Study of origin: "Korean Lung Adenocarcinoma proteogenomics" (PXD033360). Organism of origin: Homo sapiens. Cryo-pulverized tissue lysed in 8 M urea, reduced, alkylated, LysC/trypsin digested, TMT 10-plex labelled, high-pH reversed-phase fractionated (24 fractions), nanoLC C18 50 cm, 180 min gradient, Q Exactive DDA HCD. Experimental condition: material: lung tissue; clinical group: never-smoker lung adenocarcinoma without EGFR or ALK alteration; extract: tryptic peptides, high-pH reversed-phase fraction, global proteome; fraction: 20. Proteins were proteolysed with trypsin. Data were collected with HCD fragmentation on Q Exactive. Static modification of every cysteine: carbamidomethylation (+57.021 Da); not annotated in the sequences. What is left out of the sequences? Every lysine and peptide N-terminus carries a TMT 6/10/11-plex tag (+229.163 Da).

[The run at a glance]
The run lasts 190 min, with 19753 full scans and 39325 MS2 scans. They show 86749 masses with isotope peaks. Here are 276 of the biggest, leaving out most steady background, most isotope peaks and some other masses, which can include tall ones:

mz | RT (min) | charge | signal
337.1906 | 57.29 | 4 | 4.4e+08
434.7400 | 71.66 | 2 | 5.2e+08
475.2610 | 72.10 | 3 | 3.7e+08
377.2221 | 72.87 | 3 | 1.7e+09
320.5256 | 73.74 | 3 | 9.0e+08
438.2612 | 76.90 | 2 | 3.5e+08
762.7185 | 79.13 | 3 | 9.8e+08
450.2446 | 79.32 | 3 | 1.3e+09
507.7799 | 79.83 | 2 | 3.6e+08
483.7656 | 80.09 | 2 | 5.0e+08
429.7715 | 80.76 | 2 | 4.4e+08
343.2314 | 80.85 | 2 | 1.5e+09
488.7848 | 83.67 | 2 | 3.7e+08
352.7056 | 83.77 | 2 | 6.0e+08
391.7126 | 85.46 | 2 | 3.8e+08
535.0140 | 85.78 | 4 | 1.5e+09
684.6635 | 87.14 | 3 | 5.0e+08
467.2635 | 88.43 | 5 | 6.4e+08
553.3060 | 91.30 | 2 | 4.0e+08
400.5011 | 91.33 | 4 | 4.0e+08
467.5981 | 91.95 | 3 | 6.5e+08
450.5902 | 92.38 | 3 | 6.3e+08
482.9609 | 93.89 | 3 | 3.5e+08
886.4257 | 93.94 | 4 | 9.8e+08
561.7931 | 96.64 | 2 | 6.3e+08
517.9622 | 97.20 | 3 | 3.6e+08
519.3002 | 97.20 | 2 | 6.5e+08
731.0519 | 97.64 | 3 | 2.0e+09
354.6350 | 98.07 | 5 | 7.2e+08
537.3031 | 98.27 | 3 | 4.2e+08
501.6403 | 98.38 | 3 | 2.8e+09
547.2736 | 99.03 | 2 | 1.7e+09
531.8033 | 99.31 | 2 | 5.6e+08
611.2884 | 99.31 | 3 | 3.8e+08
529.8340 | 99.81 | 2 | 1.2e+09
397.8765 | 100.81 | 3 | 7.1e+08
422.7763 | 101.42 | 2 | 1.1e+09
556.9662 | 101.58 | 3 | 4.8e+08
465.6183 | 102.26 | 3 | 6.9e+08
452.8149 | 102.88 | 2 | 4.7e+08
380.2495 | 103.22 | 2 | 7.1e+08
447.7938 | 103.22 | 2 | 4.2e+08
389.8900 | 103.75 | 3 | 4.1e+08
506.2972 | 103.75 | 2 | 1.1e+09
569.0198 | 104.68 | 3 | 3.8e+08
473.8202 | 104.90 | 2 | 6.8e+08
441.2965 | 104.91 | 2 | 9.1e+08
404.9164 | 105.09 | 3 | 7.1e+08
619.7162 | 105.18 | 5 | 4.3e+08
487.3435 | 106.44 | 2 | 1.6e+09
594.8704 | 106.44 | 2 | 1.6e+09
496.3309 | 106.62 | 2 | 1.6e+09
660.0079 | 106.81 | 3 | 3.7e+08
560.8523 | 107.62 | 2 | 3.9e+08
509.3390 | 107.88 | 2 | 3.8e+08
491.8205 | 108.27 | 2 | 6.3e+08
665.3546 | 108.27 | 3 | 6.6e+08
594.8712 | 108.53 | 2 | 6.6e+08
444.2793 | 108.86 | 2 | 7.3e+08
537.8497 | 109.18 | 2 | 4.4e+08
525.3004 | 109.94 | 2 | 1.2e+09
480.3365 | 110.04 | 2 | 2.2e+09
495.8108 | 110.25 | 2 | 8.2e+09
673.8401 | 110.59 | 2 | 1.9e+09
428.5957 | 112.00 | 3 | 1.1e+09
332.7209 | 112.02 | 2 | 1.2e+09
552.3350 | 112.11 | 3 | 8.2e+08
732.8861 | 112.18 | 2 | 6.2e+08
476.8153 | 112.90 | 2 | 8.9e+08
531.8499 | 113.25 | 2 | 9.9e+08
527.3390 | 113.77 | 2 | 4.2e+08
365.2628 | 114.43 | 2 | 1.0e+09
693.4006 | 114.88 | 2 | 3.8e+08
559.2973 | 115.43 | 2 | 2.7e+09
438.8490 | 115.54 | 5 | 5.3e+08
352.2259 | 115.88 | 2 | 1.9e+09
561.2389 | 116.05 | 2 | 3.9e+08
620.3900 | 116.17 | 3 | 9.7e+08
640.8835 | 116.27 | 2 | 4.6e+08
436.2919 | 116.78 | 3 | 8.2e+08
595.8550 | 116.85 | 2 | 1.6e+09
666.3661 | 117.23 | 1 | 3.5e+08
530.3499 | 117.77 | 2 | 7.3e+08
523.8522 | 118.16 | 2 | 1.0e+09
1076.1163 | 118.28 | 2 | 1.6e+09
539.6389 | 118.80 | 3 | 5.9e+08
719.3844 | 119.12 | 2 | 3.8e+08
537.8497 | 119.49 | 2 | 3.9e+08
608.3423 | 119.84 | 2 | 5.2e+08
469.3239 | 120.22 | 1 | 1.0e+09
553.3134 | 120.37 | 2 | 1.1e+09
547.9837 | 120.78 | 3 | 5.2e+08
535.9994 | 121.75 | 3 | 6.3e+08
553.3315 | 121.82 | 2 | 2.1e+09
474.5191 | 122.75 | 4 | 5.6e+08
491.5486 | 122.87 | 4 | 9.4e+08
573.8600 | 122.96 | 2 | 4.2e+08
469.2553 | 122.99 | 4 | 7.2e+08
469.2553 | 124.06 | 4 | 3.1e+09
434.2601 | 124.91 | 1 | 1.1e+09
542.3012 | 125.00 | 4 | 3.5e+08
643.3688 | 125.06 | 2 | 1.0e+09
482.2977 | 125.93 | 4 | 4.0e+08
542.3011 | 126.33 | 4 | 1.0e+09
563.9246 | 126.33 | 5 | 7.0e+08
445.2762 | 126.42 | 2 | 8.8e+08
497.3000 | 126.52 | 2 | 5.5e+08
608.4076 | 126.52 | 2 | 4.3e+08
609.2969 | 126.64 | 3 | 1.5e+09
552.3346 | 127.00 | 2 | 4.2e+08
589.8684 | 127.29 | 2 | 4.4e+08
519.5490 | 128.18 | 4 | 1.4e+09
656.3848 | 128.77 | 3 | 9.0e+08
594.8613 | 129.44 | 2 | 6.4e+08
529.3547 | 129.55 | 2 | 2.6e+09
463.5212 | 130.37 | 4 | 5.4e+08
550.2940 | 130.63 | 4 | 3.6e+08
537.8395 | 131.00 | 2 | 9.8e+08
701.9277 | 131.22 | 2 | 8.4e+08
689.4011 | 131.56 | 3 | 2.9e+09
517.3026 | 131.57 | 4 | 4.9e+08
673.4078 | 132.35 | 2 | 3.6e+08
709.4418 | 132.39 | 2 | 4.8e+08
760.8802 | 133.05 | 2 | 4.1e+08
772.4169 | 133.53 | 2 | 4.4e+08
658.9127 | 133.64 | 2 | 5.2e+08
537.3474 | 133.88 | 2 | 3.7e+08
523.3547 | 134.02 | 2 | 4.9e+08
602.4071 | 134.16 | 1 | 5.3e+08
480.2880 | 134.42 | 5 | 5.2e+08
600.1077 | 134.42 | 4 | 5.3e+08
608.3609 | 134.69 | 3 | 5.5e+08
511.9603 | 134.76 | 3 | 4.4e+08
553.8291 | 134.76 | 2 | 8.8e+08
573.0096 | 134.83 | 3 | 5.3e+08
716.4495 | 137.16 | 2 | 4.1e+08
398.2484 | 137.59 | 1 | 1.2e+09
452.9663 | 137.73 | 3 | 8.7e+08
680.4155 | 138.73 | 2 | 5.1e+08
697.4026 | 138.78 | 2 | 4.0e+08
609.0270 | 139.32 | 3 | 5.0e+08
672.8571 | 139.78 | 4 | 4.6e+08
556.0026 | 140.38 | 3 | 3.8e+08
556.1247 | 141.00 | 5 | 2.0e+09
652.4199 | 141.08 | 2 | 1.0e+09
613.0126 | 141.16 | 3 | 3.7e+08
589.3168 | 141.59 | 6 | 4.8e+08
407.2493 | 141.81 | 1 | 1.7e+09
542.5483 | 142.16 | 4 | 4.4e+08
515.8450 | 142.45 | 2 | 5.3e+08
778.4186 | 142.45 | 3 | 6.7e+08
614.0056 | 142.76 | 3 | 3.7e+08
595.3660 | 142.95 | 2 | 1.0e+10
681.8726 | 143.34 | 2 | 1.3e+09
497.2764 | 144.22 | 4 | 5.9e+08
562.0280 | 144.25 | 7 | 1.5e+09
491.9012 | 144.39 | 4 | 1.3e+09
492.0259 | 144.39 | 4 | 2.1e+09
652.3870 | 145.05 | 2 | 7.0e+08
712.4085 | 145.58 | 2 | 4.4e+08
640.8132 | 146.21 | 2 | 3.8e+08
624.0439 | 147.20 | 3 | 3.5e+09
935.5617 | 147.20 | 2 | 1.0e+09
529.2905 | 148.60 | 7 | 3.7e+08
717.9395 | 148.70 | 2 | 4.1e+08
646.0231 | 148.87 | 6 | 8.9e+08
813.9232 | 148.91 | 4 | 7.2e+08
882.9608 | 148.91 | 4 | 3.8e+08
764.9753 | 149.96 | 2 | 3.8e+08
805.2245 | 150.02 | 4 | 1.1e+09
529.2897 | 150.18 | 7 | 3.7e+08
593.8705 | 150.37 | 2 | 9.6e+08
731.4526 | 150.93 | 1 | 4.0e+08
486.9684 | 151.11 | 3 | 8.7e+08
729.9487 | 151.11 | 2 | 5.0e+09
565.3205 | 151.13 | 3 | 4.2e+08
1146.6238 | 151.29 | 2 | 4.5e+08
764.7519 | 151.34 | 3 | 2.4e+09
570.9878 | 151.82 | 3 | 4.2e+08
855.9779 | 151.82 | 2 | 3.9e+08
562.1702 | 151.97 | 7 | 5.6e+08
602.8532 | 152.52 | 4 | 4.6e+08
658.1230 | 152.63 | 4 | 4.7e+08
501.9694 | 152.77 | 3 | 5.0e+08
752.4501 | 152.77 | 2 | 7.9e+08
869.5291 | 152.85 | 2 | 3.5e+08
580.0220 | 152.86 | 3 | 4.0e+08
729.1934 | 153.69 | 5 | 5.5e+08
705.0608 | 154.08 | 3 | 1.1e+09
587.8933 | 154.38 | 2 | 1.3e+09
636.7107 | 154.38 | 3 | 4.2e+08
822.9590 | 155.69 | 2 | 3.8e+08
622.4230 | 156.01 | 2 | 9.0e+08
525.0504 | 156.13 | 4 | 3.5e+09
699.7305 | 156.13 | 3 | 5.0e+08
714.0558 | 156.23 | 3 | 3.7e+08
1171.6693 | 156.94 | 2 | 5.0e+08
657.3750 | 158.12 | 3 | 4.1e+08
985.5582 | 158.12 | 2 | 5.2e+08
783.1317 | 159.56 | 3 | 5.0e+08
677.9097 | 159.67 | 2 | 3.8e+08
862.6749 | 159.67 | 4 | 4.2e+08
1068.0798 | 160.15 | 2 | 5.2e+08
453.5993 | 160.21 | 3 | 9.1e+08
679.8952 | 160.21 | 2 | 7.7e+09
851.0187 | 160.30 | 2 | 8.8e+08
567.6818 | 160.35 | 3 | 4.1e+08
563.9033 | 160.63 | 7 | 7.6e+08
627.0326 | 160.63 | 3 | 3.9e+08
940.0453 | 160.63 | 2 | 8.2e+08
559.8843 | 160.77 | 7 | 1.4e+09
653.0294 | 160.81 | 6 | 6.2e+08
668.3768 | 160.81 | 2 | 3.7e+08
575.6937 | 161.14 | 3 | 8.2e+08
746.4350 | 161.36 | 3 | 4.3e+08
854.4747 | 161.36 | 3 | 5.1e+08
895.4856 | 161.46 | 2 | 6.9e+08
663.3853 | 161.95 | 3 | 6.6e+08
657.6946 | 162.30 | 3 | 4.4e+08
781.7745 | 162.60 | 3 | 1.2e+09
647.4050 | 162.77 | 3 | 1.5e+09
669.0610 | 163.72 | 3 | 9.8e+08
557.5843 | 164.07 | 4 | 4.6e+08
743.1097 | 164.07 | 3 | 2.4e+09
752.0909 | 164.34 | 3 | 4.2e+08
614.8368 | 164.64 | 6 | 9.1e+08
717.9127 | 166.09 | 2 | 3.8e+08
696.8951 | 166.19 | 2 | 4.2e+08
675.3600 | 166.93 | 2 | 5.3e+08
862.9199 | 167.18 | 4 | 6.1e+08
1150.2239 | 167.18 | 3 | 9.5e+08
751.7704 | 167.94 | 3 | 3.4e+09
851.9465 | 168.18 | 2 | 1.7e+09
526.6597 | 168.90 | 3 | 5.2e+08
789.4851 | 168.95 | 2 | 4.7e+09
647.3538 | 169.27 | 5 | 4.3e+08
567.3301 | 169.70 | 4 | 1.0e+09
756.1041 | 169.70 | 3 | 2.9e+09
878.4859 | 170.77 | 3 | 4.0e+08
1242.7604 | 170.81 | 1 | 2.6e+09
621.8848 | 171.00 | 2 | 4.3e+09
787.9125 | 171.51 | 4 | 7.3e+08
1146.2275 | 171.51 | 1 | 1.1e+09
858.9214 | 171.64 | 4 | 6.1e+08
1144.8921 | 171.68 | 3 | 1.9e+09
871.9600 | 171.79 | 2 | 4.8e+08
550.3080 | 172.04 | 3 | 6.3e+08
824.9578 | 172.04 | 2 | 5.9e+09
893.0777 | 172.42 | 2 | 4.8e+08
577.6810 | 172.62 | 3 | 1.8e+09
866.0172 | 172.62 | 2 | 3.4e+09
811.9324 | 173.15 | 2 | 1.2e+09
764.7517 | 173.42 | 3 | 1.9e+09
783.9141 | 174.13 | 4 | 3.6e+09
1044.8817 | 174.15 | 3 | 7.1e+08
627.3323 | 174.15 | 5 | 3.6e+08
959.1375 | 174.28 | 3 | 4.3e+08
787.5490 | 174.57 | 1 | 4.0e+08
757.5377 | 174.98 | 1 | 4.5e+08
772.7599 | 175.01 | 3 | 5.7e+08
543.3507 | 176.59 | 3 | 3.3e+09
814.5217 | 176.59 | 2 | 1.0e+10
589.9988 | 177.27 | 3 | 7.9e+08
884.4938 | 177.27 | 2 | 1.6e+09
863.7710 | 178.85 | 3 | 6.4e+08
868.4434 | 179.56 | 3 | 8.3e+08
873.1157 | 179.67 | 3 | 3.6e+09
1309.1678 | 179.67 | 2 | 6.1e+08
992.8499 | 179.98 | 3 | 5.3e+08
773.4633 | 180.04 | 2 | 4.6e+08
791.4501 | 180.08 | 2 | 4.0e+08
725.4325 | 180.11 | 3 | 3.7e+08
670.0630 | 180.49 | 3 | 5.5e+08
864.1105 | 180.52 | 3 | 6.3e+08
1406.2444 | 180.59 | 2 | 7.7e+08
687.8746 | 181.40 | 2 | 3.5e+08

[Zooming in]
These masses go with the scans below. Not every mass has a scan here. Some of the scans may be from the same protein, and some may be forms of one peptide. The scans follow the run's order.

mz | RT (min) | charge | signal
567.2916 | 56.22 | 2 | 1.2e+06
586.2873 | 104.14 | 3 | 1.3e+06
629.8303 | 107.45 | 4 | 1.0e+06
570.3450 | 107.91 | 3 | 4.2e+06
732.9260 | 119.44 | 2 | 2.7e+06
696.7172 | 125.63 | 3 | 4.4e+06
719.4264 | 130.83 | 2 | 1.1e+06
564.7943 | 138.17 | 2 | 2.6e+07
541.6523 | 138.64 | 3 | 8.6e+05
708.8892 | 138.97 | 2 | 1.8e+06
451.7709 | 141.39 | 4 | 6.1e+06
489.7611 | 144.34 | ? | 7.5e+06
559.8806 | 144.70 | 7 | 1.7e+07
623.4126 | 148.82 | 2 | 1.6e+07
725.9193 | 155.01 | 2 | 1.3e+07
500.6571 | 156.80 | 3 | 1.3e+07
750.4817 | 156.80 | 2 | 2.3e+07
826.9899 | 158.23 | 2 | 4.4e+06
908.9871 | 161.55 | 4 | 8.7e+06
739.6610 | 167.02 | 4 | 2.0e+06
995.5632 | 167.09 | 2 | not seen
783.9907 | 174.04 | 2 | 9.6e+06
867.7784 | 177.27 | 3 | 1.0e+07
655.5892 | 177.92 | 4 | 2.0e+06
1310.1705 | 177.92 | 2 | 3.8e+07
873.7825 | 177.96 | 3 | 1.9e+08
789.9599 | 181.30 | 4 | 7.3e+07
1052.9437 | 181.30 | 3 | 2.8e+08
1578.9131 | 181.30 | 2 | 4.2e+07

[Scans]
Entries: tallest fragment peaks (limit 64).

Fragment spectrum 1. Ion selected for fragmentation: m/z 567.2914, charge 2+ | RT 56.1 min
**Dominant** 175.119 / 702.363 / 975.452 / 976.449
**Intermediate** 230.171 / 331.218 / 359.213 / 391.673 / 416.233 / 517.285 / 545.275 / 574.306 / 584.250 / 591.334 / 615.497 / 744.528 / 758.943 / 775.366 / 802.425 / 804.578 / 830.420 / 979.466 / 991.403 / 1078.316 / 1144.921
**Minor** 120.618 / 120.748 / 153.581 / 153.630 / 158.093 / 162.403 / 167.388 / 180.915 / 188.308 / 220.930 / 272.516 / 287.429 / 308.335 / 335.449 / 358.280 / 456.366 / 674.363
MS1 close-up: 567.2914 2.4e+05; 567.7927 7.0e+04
Call: EGTGQQER [0.90]
Protein: La-related protein 1 (LARP1, Q6PKG0)
Peak assignments: 175.12 y1; 775.37 y7; 359.21 b1; 416.23 b2; 517.29 b3; 574.31 b4; 702.36 b5; 830.42 b6; 158.09 y1-17; 331.22 a1; 674.36 a5; 802.43 a6; 230.17 intact tag

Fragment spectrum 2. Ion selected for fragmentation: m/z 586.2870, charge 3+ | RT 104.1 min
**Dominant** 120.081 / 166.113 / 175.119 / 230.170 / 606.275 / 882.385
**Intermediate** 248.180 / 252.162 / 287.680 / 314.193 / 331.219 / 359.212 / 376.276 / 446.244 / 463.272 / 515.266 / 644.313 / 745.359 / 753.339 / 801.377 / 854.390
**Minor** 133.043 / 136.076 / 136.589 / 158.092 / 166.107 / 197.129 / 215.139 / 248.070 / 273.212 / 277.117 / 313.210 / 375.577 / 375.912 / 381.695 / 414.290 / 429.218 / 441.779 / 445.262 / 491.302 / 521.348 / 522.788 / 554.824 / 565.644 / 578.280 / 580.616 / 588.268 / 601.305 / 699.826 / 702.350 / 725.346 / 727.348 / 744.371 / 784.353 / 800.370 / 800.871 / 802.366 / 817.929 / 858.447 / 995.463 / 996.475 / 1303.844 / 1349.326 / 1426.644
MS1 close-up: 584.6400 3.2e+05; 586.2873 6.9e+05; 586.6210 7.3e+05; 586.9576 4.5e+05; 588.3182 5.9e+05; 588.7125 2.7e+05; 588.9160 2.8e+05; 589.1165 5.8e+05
Call: ESCFELTSQDRR [0.99]
Protein: Src kinase-associated phosphoprotein 1 (SKAP1, Q86WV1)
Peak assignments: 175.12 y1; 331.22 y2; 166.11 y2^2; 381.70 y6^2; 699.83 y11^2; 359.21 b1; 446.24 b2; 606.28 b3; 753.34 b4; 882.39 b5; 995.46 b6; 1426.64 b10; 158.09 y1-17; 313.21 y2-18; 314.19 y2-17; 429.22 y3-17; 644.31 y5-17; 744.37 y6-18; 745.36 y6-17; 858.45 y7-17; 588.27 b3-18; 578.28 a3; 725.35 a4; 854.39 a5; 580.62 precursor-17^3; 197.13 LT-18 internal; 215.14 LT internal; 248.07 SC internal; 277.12 FE internal; 120.08 imm. F; 133.04 imm. C(cam); 230.17 intact tag

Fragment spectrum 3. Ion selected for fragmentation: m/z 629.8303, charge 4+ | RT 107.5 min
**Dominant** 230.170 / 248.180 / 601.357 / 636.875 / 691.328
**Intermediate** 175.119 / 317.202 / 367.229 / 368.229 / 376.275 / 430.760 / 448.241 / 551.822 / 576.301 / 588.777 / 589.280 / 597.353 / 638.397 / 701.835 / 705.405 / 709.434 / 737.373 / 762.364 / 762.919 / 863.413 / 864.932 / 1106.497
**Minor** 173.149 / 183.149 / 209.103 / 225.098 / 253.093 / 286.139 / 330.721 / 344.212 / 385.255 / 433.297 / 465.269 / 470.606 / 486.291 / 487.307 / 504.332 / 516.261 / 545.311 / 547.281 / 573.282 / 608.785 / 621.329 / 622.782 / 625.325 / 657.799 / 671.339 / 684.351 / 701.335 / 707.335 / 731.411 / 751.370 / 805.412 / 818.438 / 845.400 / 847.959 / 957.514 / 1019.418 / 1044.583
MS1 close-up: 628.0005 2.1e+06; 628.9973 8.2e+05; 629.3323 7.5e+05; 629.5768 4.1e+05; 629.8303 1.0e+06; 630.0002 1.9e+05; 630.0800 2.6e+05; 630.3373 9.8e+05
Call: SMQDATQDHAVLEAERQK as its M+1 isotope [0.99]
Protein: Cingulin (CGN, Q9P2M7)
Peak assignments: 376.28 y1; 504.33 y2; 330.72 y3^2; 430.76 y5^2; 551.82 y7^2; 601.36 y8^2; 636.88 y9^2; 705.41 y10^2; 470.61 y10^3; 762.92 y11^2; 317.20 b1; 448.24 b2; 576.30 b3; 691.33 b4; 762.36 b5; 863.41 b6; 1106.50 b8; 657.80 b10^2; 707.34 b11^2; 487.31 y2-17; 818.44 y12-17^2; 845.40 b6-18; 625.33 precursor-17^4; 209.10 HA internal; 225.10 DH-28 internal; 253.09 DH internal; 230.17 intact tag

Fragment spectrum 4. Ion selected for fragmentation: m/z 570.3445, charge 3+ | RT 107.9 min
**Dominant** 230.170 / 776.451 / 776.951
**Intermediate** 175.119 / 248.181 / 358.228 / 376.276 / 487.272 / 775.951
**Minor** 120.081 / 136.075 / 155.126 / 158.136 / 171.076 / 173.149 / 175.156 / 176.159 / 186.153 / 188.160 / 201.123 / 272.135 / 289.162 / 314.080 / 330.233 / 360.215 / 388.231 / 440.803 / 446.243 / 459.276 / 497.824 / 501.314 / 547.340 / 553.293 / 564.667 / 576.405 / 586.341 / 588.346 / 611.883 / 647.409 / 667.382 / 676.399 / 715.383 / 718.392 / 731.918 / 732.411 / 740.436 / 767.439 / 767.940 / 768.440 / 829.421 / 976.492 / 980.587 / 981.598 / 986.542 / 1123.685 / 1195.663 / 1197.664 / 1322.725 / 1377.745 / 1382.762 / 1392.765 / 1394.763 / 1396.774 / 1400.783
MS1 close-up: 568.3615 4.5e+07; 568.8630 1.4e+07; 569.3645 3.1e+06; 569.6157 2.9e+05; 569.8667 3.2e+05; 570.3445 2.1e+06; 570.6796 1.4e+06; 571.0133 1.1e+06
Call: QEVENFKK [0.99]
Protein: La-related protein 1 (LARP1, Q6PKG0) (or a close relative)
Peak assignments: 376.28 y1; 440.80 y3^2; 497.82 y4^2; 1123.69 y5; 611.88 y6^2; 676.40 y7^2; 358.23 b1; 487.27 b2; 586.34 b3; 715.38 b4; 829.42 b5; 976.49 b6; 667.38 b7^2; 330.23 a1; 459.28 a2; 564.67 precursor-17^3; 120.08 imm. F; 230.17 intact tag

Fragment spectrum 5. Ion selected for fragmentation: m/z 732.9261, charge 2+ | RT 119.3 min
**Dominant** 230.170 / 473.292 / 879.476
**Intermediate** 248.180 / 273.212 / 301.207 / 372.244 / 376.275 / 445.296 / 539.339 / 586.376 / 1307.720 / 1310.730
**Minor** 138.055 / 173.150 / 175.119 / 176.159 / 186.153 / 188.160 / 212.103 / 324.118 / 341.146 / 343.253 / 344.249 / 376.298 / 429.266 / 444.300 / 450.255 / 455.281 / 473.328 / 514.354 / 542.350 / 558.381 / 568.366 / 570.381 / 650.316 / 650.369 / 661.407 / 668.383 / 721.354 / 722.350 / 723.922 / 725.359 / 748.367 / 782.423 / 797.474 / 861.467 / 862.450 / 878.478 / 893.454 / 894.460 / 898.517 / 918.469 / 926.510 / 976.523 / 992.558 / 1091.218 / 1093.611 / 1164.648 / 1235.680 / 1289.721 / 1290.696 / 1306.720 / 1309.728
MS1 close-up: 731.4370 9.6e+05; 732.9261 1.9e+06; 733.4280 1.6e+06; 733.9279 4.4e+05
Call: AATLPNEYK [0.99]
Protein: Ral GTPase-activating protein subunit alpha-2 (RALGAPA2, Q2PPJ7)
Peak assignments: 376.28 y1; 539.34 y2; 668.38 y3; 782.42 y4; 879.48 y5; 992.56 y6; 1093.61 y7; 1164.65 y8; 301.21 b1; 372.24 b2; 473.29 b3; 586.38 b4; 797.47 b6; 926.51 b7; 650.37 y3-18; 861.47 y5-18; 862.45 y5-17; 455.28 b3-18; 568.37 b4-18; 273.21 a1; 344.25 a2; 445.30 a3; 558.38 a4; 898.52 a7; 723.92 precursor-18^2; 212.10 PN internal; 341.15 PNE internal; 230.17 intact tag

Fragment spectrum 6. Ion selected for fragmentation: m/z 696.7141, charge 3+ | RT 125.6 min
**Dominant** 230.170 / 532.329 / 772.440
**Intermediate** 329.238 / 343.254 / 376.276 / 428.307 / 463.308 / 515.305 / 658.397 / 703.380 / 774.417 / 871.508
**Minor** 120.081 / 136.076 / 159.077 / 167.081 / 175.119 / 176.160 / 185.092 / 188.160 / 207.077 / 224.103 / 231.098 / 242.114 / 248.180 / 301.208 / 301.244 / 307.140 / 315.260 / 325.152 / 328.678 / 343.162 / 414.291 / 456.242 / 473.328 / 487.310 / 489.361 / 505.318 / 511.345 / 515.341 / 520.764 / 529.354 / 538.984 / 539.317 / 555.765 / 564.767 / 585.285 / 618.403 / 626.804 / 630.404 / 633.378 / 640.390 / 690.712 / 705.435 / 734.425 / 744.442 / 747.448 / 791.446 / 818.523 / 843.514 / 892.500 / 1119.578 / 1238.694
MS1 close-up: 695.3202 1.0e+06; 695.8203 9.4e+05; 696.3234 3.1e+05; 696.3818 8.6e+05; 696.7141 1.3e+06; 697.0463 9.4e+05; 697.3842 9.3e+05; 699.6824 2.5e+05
Call: ASSLDAHEETISIEK [0.99]
Protein: Serine/threonine-protein phosphatase 4 regulatory subunit 1 (PPP4R1, Q8TF05)
Peak assignments: 376.28 y1; 505.32 y2; 618.40 y3; 705.44 y4; 818.52 y5; 301.21 b1; 703.38 b5; 774.42 b6; 456.24 b7^2; 520.76 b8^2; 585.29 b9^2; 487.31 y2-18; 626.80 b10-18^2; 690.71 precursor-18^3; 230.17 intact tag

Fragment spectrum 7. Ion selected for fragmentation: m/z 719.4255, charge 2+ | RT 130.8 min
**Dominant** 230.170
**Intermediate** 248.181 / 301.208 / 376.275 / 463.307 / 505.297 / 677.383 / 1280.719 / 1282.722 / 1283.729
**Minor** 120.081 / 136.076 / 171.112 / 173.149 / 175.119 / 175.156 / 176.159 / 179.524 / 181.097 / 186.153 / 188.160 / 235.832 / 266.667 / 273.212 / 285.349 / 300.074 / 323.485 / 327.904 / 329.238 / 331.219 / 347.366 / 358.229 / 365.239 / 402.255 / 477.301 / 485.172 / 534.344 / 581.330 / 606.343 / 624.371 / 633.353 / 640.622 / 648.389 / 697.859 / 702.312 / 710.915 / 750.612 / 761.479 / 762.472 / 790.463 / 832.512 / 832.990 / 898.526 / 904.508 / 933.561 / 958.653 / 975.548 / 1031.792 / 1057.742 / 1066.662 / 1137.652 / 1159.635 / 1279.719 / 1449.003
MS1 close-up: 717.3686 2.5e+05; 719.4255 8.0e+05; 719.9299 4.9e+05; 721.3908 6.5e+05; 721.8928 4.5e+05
Call: AGFTALNASK [0.99]
Protein: Ubinuclein-1 (UBN1, Q9NPG3)
Peak assignments: 376.28 y1; 463.31 y2; 534.34 y3; 648.39 y4; 761.48 y5; 832.51 y6; 933.56 y7; 1137.65 y9; 301.21 b1; 358.23 b2; 505.30 b3; 606.34 b4; 677.38 b5; 790.46 b6; 904.51 b7; 975.55 b8; 273.21 a1; 477.30 a3; 762.47 a6; 710.92 precursor-17^2; 120.08 imm. F; 230.17 intact tag

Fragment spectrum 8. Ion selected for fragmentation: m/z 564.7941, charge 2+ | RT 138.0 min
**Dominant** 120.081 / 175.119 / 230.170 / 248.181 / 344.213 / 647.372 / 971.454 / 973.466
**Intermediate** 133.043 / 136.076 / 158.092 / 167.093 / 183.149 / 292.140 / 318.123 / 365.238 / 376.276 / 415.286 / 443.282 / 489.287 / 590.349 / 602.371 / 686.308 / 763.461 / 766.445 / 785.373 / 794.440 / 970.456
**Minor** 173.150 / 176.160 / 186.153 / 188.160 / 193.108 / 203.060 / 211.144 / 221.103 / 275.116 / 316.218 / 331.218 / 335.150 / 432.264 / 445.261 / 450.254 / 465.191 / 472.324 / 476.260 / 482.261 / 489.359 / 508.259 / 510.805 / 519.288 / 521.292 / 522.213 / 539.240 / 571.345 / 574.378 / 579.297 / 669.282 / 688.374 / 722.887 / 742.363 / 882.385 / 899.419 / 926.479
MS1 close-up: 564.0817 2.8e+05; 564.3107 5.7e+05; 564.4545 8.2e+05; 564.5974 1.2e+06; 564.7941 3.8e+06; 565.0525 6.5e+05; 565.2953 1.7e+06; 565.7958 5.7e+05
Call: NVFGFCR [0.99]
Protein: Histidine-rich glycoprotein (HRG, P04196)
Peak assignments: 175.12 y1; 335.15 y2; 539.24 y4; 686.31 y5; 785.37 y6; 344.21 b1; 443.28 b2; 590.35 b3; 647.37 b4; 794.44 b5; 158.09 y1-17; 318.12 y2-17; 465.19 y3-17; 522.21 y4-17; 669.28 y5-17; 316.22 a1; 415.29 a2; 766.45 a5; 120.08 imm. F; 133.04 imm. C(cam); 230.17 intact tag

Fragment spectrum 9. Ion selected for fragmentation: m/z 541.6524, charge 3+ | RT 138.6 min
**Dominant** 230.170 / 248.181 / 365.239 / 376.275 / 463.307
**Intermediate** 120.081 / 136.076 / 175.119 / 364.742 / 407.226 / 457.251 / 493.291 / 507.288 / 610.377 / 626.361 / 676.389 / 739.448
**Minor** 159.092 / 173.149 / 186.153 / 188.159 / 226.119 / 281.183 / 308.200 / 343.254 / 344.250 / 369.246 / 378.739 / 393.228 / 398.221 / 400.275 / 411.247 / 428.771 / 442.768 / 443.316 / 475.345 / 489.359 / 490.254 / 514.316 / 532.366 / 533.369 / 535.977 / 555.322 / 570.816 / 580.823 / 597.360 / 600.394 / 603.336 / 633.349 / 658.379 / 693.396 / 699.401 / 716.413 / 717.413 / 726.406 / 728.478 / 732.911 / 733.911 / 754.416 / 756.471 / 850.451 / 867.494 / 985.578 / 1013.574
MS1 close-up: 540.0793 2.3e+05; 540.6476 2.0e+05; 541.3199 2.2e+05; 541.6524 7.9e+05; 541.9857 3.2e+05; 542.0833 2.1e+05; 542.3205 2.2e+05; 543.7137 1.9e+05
Call: RWALQEFSK [0.99]
Protein: HAUS augmin-like complex subunit 4 (HAUS4, Q9H6D7)
Peak assignments: 376.28 y1; 463.31 y2; 610.38 y3; 756.47 b4; 378.74 b4^2; 442.77 b5^2; 1013.57 b6; 507.29 b6^2; 580.82 b7^2; 850.45 y5-17; 555.32 b2-17; 626.36 b3-17; 739.45 b4-17; 728.48 a4; 985.58 a6; 535.98 precursor-17^3; 120.08 imm. F; 159.09 imm. W; 230.17 intact tag

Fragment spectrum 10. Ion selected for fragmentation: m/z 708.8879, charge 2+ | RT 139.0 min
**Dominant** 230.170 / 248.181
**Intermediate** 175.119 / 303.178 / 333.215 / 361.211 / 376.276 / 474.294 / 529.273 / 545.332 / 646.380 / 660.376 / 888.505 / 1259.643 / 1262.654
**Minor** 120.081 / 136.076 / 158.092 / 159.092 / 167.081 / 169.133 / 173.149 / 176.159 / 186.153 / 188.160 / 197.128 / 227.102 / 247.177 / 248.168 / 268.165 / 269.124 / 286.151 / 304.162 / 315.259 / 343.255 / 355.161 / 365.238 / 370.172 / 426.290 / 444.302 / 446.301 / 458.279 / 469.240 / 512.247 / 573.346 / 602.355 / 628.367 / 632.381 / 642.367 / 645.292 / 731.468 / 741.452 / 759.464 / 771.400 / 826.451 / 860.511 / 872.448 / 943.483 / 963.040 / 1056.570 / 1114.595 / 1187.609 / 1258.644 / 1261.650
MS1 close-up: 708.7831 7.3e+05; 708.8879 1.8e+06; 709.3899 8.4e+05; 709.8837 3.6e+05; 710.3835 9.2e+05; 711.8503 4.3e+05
Call: MLATLEPEQR [0.99]
Protein: Delta-1-pyrroline-5-carboxylate synthase (ALDH18A1, P54886)
Peak assignments: 175.12 y1; 303.18 y2; 529.27 y4; 771.40 y6; 872.45 y7; 943.48 y8; 1056.57 y9; 361.21 b1; 474.29 b2; 545.33 b3; 646.38 b4; 759.46 b5; 888.51 b6; 1114.60 b8; 158.09 y1-17; 286.15 y2-17; 512.25 y4-17; 628.37 b4-18; 741.45 b5-18; 333.22 a1; 446.30 a2; 731.47 a5; 860.51 a6; 227.10 EP internal; 355.16 PEQ internal; 230.17 intact tag

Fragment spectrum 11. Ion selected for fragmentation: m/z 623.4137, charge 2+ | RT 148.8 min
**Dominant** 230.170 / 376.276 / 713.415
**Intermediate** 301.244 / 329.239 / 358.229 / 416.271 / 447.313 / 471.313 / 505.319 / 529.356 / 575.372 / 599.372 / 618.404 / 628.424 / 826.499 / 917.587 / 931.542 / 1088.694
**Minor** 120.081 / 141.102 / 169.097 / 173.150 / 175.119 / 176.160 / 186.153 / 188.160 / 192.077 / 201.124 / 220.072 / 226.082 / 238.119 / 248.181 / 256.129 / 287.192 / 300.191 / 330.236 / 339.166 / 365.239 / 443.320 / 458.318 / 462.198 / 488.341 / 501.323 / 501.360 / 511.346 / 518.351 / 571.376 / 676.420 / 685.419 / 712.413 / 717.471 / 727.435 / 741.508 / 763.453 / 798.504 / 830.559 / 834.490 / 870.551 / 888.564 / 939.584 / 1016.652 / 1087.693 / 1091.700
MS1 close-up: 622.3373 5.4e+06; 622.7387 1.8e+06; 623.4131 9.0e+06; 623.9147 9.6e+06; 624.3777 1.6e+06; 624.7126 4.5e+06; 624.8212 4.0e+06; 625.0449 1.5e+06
Call: VSLVLEK [0.99]
Protein: Cingulin (CGN, Q9P2M7)
Peak assignments: 376.28 y1; 505.32 y2; 618.40 y3; 717.47 y4; 830.56 y5; 917.59 y6; 329.24 b1; 416.27 b2; 529.36 b3; 628.42 b4; 741.51 b5; 870.55 b6; 511.35 b3-18; 301.24 a1; 501.36 a3; 300.19 SLV internal; 230.17 intact tag
Probable second peptide in the scan: GALQNIIPASTGAAK, 3+, precursor 624.04. Ions: 358.23 b2; 447.31 y2; 471.31 b3; 518.35 y3; 575.37 y4; 599.37 b4; 676.42 y5; 713.42 b5; 763.45 y6; 826.50 b6; 834.49 y7; 931.54 y8; 939.58 b7

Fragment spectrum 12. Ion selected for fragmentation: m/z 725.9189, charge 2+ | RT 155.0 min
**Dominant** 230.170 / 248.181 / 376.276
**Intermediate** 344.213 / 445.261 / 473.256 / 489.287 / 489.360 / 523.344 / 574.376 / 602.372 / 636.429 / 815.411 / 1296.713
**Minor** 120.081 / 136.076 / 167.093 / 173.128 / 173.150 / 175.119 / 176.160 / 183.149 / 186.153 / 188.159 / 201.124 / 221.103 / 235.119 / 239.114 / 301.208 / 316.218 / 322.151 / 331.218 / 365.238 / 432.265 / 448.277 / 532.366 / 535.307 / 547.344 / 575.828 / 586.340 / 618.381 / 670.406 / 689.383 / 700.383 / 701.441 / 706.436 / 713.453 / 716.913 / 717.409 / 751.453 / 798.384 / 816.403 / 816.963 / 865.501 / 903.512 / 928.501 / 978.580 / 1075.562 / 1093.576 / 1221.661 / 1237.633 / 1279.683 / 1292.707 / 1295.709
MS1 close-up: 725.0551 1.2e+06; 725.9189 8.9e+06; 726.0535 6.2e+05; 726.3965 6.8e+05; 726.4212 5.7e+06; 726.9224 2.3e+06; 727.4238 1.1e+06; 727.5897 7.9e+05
Call: NELNDLFK [0.99]
Protein: Plastin-2 (LCP1, P13796)
Peak assignments: 376.28 y1; 523.34 y2; 636.43 y3; 751.45 y4; 865.50 y5; 978.58 y6; 344.21 b1; 473.26 b2; 586.34 b3; 700.38 b4; 815.41 b5; 928.50 b6; 1075.56 b7; 798.38 b5-17; 316.22 a1; 445.26 a2; 716.91 precursor-18^2; 717.41 precursor-17^2; 120.08 imm. F; 230.17 intact tag

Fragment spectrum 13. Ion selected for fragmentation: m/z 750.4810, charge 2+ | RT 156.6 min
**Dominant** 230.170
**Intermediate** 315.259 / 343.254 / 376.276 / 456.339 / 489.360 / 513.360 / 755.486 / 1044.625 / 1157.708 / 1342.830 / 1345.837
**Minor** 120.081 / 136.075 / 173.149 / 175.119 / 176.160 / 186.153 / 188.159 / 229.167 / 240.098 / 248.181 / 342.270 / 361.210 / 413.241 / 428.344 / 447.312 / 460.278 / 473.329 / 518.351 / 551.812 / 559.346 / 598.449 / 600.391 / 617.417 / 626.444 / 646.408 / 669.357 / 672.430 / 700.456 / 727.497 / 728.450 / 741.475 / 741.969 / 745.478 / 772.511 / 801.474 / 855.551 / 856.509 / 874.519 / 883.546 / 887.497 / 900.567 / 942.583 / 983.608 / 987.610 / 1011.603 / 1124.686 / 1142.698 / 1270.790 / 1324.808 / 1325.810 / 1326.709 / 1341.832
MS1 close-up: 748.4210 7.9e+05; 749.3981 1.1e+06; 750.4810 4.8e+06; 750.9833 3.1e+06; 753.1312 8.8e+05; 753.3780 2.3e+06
Call: ILGLEQQLK [0.99]
Protein: Cingulin (CGN, Q9P2M7)
Peak assignments: 376.28 y1; 489.36 y2; 617.42 y3; 745.48 y4; 874.52 y5; 987.61 y6; 1044.63 y7; 1157.71 y8; 343.25 b1; 456.34 b2; 513.36 b3; 626.44 b4; 755.49 b5; 883.55 b6; 1011.60 b7; 1124.69 b8; 600.39 y3-17; 728.45 y4-17; 856.51 y5-18; 315.26 a1; 428.34 a2; 598.45 a4; 727.50 a5; 855.55 a6; 983.61 a7; 741.48 precursor-18^2; 741.97 precursor-17^2; 413.24 LGLE internal; 230.17 intact tag

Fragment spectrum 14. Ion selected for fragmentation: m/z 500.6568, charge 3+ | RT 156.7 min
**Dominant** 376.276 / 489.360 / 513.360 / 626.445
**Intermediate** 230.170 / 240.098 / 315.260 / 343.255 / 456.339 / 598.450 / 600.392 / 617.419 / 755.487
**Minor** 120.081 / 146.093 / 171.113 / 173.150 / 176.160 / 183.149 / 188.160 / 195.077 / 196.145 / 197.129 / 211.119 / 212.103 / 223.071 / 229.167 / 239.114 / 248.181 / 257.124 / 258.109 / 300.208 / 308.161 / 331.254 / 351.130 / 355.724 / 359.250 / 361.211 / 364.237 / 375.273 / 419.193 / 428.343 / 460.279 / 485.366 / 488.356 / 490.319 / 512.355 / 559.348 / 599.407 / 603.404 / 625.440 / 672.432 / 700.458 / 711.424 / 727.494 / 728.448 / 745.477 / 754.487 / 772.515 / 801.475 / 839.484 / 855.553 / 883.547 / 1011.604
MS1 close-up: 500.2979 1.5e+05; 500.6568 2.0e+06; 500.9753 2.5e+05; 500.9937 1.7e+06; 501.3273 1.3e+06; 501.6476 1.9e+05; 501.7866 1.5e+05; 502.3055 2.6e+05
The same neutral mass as scan 13, at another charge and at about the same time. Shared peaks include that scan's b4, b5, b6, b7, y1, y2, y3 and y4.
Call: ILGLEQQLK [0.99]
Protein: Cingulin (CGN, Q9P2M7)
Peak assignments: 376.28 y1; 489.36 y2; 617.42 y3; 745.48 y4; 343.26 b1; 456.34 b2; 513.36 b3; 626.45 b4; 755.49 b5; 883.55 b6; 1011.60 b7; 359.25 y1-17; 599.41 y3-18; 600.39 y3-17; 728.45 y4-17; 315.26 a1; 428.34 a2; 485.37 a3; 598.45 a4; 727.49 a5; 855.55 a6; 171.11 LG internal; 240.10 EQ-18 internal; 257.12 QQ internal; 258.11 EQ internal; 230.17 intact tag

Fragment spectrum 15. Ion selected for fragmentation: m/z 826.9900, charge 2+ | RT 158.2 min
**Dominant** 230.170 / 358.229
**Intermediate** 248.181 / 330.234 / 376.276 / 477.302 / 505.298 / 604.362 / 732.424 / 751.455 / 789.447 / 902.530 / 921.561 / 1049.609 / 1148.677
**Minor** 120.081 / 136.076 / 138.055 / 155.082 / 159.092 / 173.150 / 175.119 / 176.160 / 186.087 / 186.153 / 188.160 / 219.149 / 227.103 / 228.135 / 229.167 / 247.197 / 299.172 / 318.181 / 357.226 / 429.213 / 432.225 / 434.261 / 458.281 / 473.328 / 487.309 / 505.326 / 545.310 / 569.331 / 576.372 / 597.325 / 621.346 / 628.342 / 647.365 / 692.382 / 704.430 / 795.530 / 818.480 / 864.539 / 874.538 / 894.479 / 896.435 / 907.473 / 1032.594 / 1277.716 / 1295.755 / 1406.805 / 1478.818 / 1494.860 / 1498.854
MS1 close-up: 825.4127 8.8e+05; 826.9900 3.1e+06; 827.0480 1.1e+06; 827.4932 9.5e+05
Call: QFVQGIFVEK [0.99]
Protein: Ras-related protein Rap-1A (RAP1A, P62834) (or a close relative)
Peak assignments: 376.28 y1; 751.46 y4; 864.54 y5; 921.56 y6; 1295.76 y9; 358.23 b1; 505.30 b2; 604.36 b3; 732.42 b4; 789.45 b5; 902.53 b6; 1148.68 b8; 1277.72 b9; 487.31 y2-18; 1032.59 y7-17; 330.23 a1; 477.30 a2; 576.37 a3; 704.43 a4; 874.54 a6; 818.48 precursor-17^2; 186.09 QG internal; 228.14 VQ internal; 299.17 QGI internal; 318.18 GIF internal; 432.23 FVQG internal; 120.08 imm. F; 230.17 intact tag

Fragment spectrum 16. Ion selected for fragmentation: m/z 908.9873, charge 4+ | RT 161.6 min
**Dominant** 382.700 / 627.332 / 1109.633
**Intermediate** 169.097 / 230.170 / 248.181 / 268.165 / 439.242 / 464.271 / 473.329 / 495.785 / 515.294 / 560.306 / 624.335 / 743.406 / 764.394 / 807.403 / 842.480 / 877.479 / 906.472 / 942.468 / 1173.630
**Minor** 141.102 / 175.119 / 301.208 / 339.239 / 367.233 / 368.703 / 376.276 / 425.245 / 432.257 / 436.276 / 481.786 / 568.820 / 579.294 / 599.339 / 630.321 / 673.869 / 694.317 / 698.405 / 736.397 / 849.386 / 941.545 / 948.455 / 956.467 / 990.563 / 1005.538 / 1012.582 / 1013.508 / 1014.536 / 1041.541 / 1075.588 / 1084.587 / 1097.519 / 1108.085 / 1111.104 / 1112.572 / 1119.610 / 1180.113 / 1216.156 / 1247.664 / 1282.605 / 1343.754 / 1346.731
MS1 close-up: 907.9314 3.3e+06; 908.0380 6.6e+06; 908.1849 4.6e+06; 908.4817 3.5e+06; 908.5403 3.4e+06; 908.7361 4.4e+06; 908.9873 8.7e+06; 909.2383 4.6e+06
Call: AYYHLLEQVAPKGDEEGVPAVVIDM[Oxidation]SGLR as its M+2 isotope [0.99]
Protein: Plastin-2 (LCP1, P13796)
Peak assignments: 175.12 y1; 432.26 y4; 579.29 y5; 694.32 y6; 807.40 y7; 906.47 y8; 1005.54 y9; 1173.63 y11; 301.21 b1; 464.27 b2; 627.33 b3; 764.39 b4; 382.70 b4^2; 877.48 b5; 439.24 b5^2; 990.56 b6; 495.79 b6^2; 1119.61 b7; 560.31 b7^2; 1247.66 b8; 624.34 b8^2; 1346.73 b9; 673.87 b9^2; 1180.11 b17^2; 515.29 y5-64; 630.32 y6-64; 743.41 y7-64; 941.55 y9-64; 1012.58 y10-64; 1109.63 y11-64; 436.28 a2; 599.34 a3; 736.40 a4; 141.10 AP-28 internal; 169.10 AP internal; 268.17 VAP internal; 367.23 VPAV internal; 230.17 intact tag

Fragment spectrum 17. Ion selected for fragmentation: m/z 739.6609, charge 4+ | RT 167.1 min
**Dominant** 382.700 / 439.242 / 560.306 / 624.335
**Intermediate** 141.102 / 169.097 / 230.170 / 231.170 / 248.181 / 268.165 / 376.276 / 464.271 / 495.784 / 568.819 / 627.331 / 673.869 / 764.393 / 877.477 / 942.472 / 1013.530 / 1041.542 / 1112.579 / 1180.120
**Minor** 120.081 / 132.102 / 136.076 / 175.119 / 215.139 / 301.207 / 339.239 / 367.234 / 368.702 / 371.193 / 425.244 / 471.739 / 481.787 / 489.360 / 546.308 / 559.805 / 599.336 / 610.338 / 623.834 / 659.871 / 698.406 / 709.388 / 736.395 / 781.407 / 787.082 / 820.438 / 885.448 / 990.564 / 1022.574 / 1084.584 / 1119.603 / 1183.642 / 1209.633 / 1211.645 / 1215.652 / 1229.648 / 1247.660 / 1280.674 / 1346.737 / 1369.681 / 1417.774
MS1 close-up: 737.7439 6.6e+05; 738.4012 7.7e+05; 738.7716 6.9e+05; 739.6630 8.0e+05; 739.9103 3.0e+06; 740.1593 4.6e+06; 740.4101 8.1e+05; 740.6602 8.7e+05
Call: AYYHLLEQVAPKGDEEGVPAVVI [0.99]
Protein: Plastin-2 (LCP1, P13796)
Peak assignments: 132.10 y1; 231.17 y2; 301.21 b1; 464.27 b2; 627.33 b3; 764.39 b4; 382.70 b4^2; 877.48 b5; 439.24 b5^2; 990.56 b6; 495.78 b6^2; 1119.60 b7; 560.31 b7^2; 1247.66 b8; 624.34 b8^2; 1346.74 b9; 673.87 b9^2; 1417.77 b10; 709.39 b10^2; 1022.57 b14^2; 1180.12 b17^2; 787.08 b17^3; 1229.65 b18^2; 599.34 a3; 736.40 a4; 141.10 AP-28 internal; 169.10 AP internal; 268.17 VAP internal; 367.23 VPAV internal; 371.19 LEQ internal; 885.45 PKGDEE internal; 136.08 imm. Y; 230.17 intact tag

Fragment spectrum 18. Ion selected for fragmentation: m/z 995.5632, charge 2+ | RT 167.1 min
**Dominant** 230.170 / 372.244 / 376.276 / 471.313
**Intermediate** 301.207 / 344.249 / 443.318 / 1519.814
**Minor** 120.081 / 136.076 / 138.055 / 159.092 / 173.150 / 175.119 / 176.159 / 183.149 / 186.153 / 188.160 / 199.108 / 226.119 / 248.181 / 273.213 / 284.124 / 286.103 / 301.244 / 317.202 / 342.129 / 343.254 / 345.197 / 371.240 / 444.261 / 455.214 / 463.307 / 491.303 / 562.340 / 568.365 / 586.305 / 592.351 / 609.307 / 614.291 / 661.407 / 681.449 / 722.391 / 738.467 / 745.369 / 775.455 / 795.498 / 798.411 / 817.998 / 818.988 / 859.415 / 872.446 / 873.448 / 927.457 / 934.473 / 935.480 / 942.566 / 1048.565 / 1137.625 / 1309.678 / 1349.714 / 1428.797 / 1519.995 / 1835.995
Call: AAVPLGGFLCNVADK [0.99]
Protein: FAST kinase domain-containing protein 5, mitochondrial (FASTKD5, Q7L8L6)
Peak assignments: 376.28 y1; 491.30 y2; 562.34 y3; 661.41 y4; 775.46 y5; 935.48 y6; 1048.57 y7; 1309.68 y10; 1519.81 y12; 301.21 b1; 372.24 b2; 471.31 b3; 568.37 b4; 681.45 b5; 738.47 b6; 795.50 b7; 942.57 b8; 1428.80 b12; 273.21 a1; 344.25 a2; 443.32 a3; 120.08 imm. F; 230.17 intact tag

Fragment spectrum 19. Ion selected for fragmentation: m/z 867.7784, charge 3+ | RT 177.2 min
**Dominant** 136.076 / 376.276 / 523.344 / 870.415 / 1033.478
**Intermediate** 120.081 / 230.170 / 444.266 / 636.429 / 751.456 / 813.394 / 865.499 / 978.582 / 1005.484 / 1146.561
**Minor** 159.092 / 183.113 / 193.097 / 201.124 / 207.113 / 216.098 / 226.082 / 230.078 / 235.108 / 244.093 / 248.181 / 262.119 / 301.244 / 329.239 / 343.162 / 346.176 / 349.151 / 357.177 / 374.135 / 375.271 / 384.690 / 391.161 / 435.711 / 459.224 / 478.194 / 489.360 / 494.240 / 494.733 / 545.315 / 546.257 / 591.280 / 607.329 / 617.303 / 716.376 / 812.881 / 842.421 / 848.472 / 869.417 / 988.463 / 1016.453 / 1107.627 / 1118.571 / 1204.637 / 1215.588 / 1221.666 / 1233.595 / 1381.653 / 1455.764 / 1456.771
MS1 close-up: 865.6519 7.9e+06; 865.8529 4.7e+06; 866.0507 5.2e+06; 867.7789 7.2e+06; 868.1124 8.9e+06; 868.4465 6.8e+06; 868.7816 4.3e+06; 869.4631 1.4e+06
Against scan 12, this peptide measures about 1150.49 Da heavier. The peaks in common include scan 12's y1, y2, y3, y4, y5 and y6.
Call: VDTD[Dehydrated]GNGYISFNELNDLFK [0.85]
Protein: Plastin-2 (LCP1, P13796)
Peak assignments: 376.28 y1; 523.34 y2; 636.43 y3; 751.46 y4; 865.50 y5; 978.58 y6; 1107.63 y7; 1221.67 y8; 1455.76 y10; 329.24 b1; 444.27 b2; 545.32 b3; 813.39 b6; 870.42 b7; 1033.48 b8; 1146.56 b9; 1233.60 b10; 848.47 y5-17; 1204.64 y8-17; 1016.45 b8-17; 1215.59 b10-18; 301.24 a1; 842.42 a7; 1005.48 a8; 1118.57 a9; 183.11 IS-18 internal; 201.12 IS internal; 207.11 SF-28 internal; 216.10 NE-28 internal; 226.08 NE-18 internal; 230.08 ND internal; 235.11 SF internal; 244.09 NE internal; 262.12 FN internal; 343.16 LND internal; 349.15 SFN internal; 357.18 NEL internal; 391.16 FNE internal; 478.19 SFNE internal; 120.08 imm. F; 136.08 imm. Y; 230.17 intact tag; 1456.77 y10 isotope

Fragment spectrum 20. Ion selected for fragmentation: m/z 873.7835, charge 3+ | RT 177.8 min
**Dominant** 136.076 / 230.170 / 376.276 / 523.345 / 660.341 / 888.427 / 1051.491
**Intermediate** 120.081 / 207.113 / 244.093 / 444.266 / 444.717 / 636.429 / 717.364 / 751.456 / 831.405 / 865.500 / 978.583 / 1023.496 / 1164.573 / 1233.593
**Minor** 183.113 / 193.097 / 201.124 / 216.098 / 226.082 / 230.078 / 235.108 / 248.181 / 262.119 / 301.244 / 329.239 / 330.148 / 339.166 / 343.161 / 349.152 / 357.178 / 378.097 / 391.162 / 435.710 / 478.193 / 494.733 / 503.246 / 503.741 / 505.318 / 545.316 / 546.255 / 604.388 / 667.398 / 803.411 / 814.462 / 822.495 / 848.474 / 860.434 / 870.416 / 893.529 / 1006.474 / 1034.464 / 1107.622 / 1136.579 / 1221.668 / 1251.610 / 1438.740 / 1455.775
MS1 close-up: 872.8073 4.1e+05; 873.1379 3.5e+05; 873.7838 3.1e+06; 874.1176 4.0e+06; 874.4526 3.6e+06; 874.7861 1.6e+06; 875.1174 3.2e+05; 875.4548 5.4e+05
Against scan 19, the neutral mass is about 18.02 Da heavier. Shared peaks include that scan's y2, y3, y4, y5, y6, y7, y8 and y10. Shifted by that mass: scan 19's b6 to 831.41, b7 to 888.43, b8 to 1051.49, b9 to 1164.57, b10 to 1251.61.
Call: VDTDGNGYISFNELNDLFK [0.99]
Protein: Plastin-2 (LCP1, P13796)
Peak assignments: 376.28 y1; 523.35 y2; 636.43 y3; 751.46 y4; 865.50 y5; 978.58 y6; 1107.62 y7; 1221.67 y8; 1455.78 y10; 329.24 b1; 444.27 b2; 545.32 b3; 660.34 b4; 717.36 b5; 831.41 b6; 888.43 b7; 1051.49 b8; 1164.57 b9; 1251.61 b10; 848.47 y5-17; 1438.74 y10-17; 870.42 b7-18; 1034.46 b8-17; 1233.59 b10-18; 301.24 a1; 803.41 a6; 860.43 a7; 1023.50 a8; 1136.58 a9; 183.11 IS-18 internal; 201.12 IS internal; 207.11 SF-28 internal; 216.10 NE-28 internal; 226.08 NE-18 internal; 230.08 ND internal; 235.11 SF internal; 244.09 NE internal; 262.12 FN internal; 339.17 NEL-18 internal; 343.16 LND internal; 349.15 SFN internal; 357.18 NEL internal; 391.16 FNE internal; 478.19 SFNE internal; 120.08 imm. F; 136.08 imm. Y; 230.17 intact tag

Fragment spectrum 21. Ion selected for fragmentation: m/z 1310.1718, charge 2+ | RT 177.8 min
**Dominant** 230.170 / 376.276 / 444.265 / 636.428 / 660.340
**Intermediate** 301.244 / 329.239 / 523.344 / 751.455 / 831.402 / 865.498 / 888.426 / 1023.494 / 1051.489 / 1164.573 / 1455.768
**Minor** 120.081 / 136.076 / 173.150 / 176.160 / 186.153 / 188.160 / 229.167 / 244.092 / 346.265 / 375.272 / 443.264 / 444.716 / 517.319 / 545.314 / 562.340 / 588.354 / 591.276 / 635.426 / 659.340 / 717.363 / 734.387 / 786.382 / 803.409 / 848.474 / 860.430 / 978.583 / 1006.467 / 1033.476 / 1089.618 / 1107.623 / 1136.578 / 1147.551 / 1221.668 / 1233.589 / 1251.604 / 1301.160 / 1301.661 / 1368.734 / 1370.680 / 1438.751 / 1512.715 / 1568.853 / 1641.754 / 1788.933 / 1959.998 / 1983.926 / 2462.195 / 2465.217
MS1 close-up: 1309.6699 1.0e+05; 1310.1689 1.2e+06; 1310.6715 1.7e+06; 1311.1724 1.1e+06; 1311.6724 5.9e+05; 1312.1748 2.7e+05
Same neutral mass as scan 20, at another charge and at about the same time. Shared peaks include scan 20's y2, y3, y4, y5, y6, y7, y8 and y10.
Call: VDTDGNGYISFNELNDLFK [0.99]
Protein: Plastin-2 (LCP1, P13796)
Peak assignments: 376.28 y1; 523.34 y2; 636.43 y3; 751.46 y4; 865.50 y5; 978.58 y6; 1107.62 y7; 1221.67 y8; 1368.73 y9; 1455.77 y10; 1568.85 y11; 1788.93 y13; 1960.00 y15; 329.24 b1; 444.27 b2; 545.31 b3; 660.34 b4; 717.36 b5; 831.40 b6; 888.43 b7; 1051.49 b8; 1164.57 b9; 1251.60 b10; 1512.72 b12; 1641.75 b13; 1983.93 b16; 848.47 y5-17; 1089.62 y7-18; 1438.75 y10-17; 1033.48 b8-18; 1147.55 b9-17; 1233.59 b10-18; 301.24 a1; 517.32 a3; 803.41 a6; 860.43 a7; 1023.49 a8; 1136.58 a9; 1301.16 precursor-18^2; 1301.66 precursor-17^2; 244.09 NE internal; 120.08 imm. F; 136.08 imm. Y; 230.17 intact tag

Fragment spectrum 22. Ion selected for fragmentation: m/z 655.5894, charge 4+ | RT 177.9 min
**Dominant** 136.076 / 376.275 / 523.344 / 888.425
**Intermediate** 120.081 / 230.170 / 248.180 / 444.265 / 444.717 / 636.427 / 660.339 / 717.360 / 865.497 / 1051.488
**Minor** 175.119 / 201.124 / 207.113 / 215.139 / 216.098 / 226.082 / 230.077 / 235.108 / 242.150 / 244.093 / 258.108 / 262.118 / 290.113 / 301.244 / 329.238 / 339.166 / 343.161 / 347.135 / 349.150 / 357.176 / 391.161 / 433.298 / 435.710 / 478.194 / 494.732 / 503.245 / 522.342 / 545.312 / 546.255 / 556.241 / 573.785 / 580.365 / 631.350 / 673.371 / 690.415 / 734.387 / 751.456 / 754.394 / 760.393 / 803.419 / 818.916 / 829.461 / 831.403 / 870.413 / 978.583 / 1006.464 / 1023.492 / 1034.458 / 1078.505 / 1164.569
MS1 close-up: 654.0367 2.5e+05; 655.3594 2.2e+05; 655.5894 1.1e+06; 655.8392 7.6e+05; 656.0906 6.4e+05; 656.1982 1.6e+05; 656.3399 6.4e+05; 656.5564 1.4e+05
Same neutral mass as scan 20, at another charge and at about the same time. The peaks in common include scan 20's b8, b9, y1, y2, y3, y4, y5 and y6.
Call: VDTDGNGYISFNELNDLFK [0.99]
Protein: Plastin-2 (LCP1, P13796)
Peak assignments: 376.28 y1; 523.34 y2; 636.43 y3; 751.46 y4; 865.50 y5; 978.58 y6; 329.24 b1; 444.27 b2; 545.31 b3; 660.34 b4; 717.36 b5; 831.40 b6; 888.43 b7; 1051.49 b8; 1164.57 b9; 870.41 b7-18; 1034.46 b8-17; 301.24 a1; 1023.49 a8; 201.12 IS internal; 207.11 SF-28 internal; 216.10 NE-28 internal; 226.08 NE-18 internal; 230.08 ND internal; 235.11 SF internal; 244.09 NE internal; 262.12 FN internal; 339.17 NEL-18 internal; 343.16 LND internal; 349.15 SFN internal; 357.18 NEL internal; 391.16 FNE internal; 478.19 SFNE internal; 120.08 imm. F; 136.08 imm. Y; 230.17 intact tag

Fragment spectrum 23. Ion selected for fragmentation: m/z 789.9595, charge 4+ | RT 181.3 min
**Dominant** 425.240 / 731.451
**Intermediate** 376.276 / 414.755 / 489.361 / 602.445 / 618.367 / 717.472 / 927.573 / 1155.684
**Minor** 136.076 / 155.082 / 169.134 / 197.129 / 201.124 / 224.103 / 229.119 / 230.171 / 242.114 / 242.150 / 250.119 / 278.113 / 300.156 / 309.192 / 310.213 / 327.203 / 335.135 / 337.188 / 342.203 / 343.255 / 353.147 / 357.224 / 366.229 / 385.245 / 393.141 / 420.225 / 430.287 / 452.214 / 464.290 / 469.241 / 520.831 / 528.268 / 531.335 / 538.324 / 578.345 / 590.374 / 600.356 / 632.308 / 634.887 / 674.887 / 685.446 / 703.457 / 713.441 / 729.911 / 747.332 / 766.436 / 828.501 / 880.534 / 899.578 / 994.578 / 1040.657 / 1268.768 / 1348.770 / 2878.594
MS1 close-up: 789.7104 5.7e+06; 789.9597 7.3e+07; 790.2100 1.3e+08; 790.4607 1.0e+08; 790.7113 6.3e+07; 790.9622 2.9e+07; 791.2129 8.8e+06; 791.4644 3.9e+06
Call: ISTSLPVLDLIDAIQPGSINYDLLK [0.99]
Protein: Plastin-2 (LCP1, P13796)
Peak assignments: 376.28 y1; 489.36 y2; 602.45 y3; 717.47 y4; 880.53 y5; 994.58 y6; 1348.77 y10; 674.89 y10^2; 343.26 b1; 430.29 b2; 531.34 b3; 618.37 b4; 731.45 b5; 828.50 b6; 927.57 b7; 1040.66 b8; 1155.68 b9; 1268.77 b10; 729.91 y11-18^2; 600.36 b4-18; 713.44 b5-18; 590.37 a4; 703.46 a5; 899.58 a7; 155.08 PG internal; 169.13 PV-28 internal; 197.13 PV internal; 201.12 SL internal; 224.10 PGS-18 internal; 229.12 LD internal; 242.11 PGS internal; 242.15 IQ internal; 250.12 NY-28 internal; 278.11 NY internal; 300.16 IDA internal; 310.21 LPV internal; 342.20 LDL internal; 393.14 NYD internal; 425.24 PVLD internal; 469.24 PGSIN internal; 538.32 PVLDL internal; 632.31 PGSINY internal; 136.08 imm. Y; 230.17 intact tag

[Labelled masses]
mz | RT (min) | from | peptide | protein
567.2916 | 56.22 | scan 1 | EGTGQQER | LARP1
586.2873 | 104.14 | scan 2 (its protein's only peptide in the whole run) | ESCFELTSQDRR | SKAP1 (rests on one peptide)
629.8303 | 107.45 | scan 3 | SMQDATQDHAVLEAERQK as its M+1 isotope | CGN
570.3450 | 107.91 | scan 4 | QEVENFKK | LARP1 (or a close relative)
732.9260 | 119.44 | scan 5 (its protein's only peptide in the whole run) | AATLPNEYK | RALGAPA2 (rests on one peptide)
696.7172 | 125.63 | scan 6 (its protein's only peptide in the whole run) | ASSLDAHEETISIEK | PPP4R1 (rests on one peptide)
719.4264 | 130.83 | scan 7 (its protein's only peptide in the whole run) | AGFTALNASK | UBN1 (rests on one peptide)
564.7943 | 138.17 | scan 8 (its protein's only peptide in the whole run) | NVFGFCR | HRG (rests on one peptide)
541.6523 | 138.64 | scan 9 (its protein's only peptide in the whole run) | RWALQEFSK | HAUS4 (rests on one peptide)
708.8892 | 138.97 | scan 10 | MLATLEPEQR | ALDH18A1
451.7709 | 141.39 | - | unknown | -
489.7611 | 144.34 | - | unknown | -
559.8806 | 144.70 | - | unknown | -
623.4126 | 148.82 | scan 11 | VSLVLEK | CGN
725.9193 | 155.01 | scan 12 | NELNDLFK | LCP1
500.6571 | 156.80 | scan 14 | ILGLEQQLK | CGN
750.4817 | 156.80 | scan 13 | ILGLEQQLK | CGN
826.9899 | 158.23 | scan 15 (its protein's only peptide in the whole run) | QFVQGIFVEK | RAP1A (or a close relative) (rests on one peptide)
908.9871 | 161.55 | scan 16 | AYYHLLEQVAPKGDEEGVPAVVIDM[Oxidation]SGLR as its M+2 isotope | LCP1
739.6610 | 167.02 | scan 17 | AYYHLLEQVAPKGDEEGVPAVVI | LCP1
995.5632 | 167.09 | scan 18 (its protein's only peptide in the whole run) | AAVPLGGFLCNVADK | FASTKD5 (rests on one peptide)
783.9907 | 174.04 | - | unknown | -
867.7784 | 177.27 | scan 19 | VDTD[Dehydrated]GNGYISFNELNDLFK | LCP1
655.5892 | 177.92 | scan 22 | VDTDGNGYISFNELNDLFK | LCP1
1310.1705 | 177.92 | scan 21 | VDTDGNGYISFNELNDLFK | LCP1
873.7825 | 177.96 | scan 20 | VDTDGNGYISFNELNDLFK | LCP1
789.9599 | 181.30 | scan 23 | ISTSLPVLDLIDAIQPGSINYDLLK | LCP1
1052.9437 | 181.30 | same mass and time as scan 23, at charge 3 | ISTSLPVLDLIDAIQPGSINYDLLK | LCP1
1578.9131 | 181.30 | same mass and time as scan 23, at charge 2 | ISTSLPVLDLIDAIQPGSINYDLLK | LCP1

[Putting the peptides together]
- Scans 1 and 4: 2 peptides of La-related protein 1 (LARP1, Q6PKG0). These scans cover residues 66-73 and 704-711 of its 1096 residues. 1 of the peptides could also come from a close relative.
- Scans 3, 11, 13 and 14: 3 peptides of Cingulin (CGN, Q9P2M7). These scans cover residues 337-343, 532-549 and 739-747 of its 1203 residues.
- Scans 12, 16, 17, 19, 20, 21, 22 and 23: 5 peptides of Plastin-2 (LCP1, P13796). These scans cover residues 21-39, 298-326 and 546-570 of its 627 residues.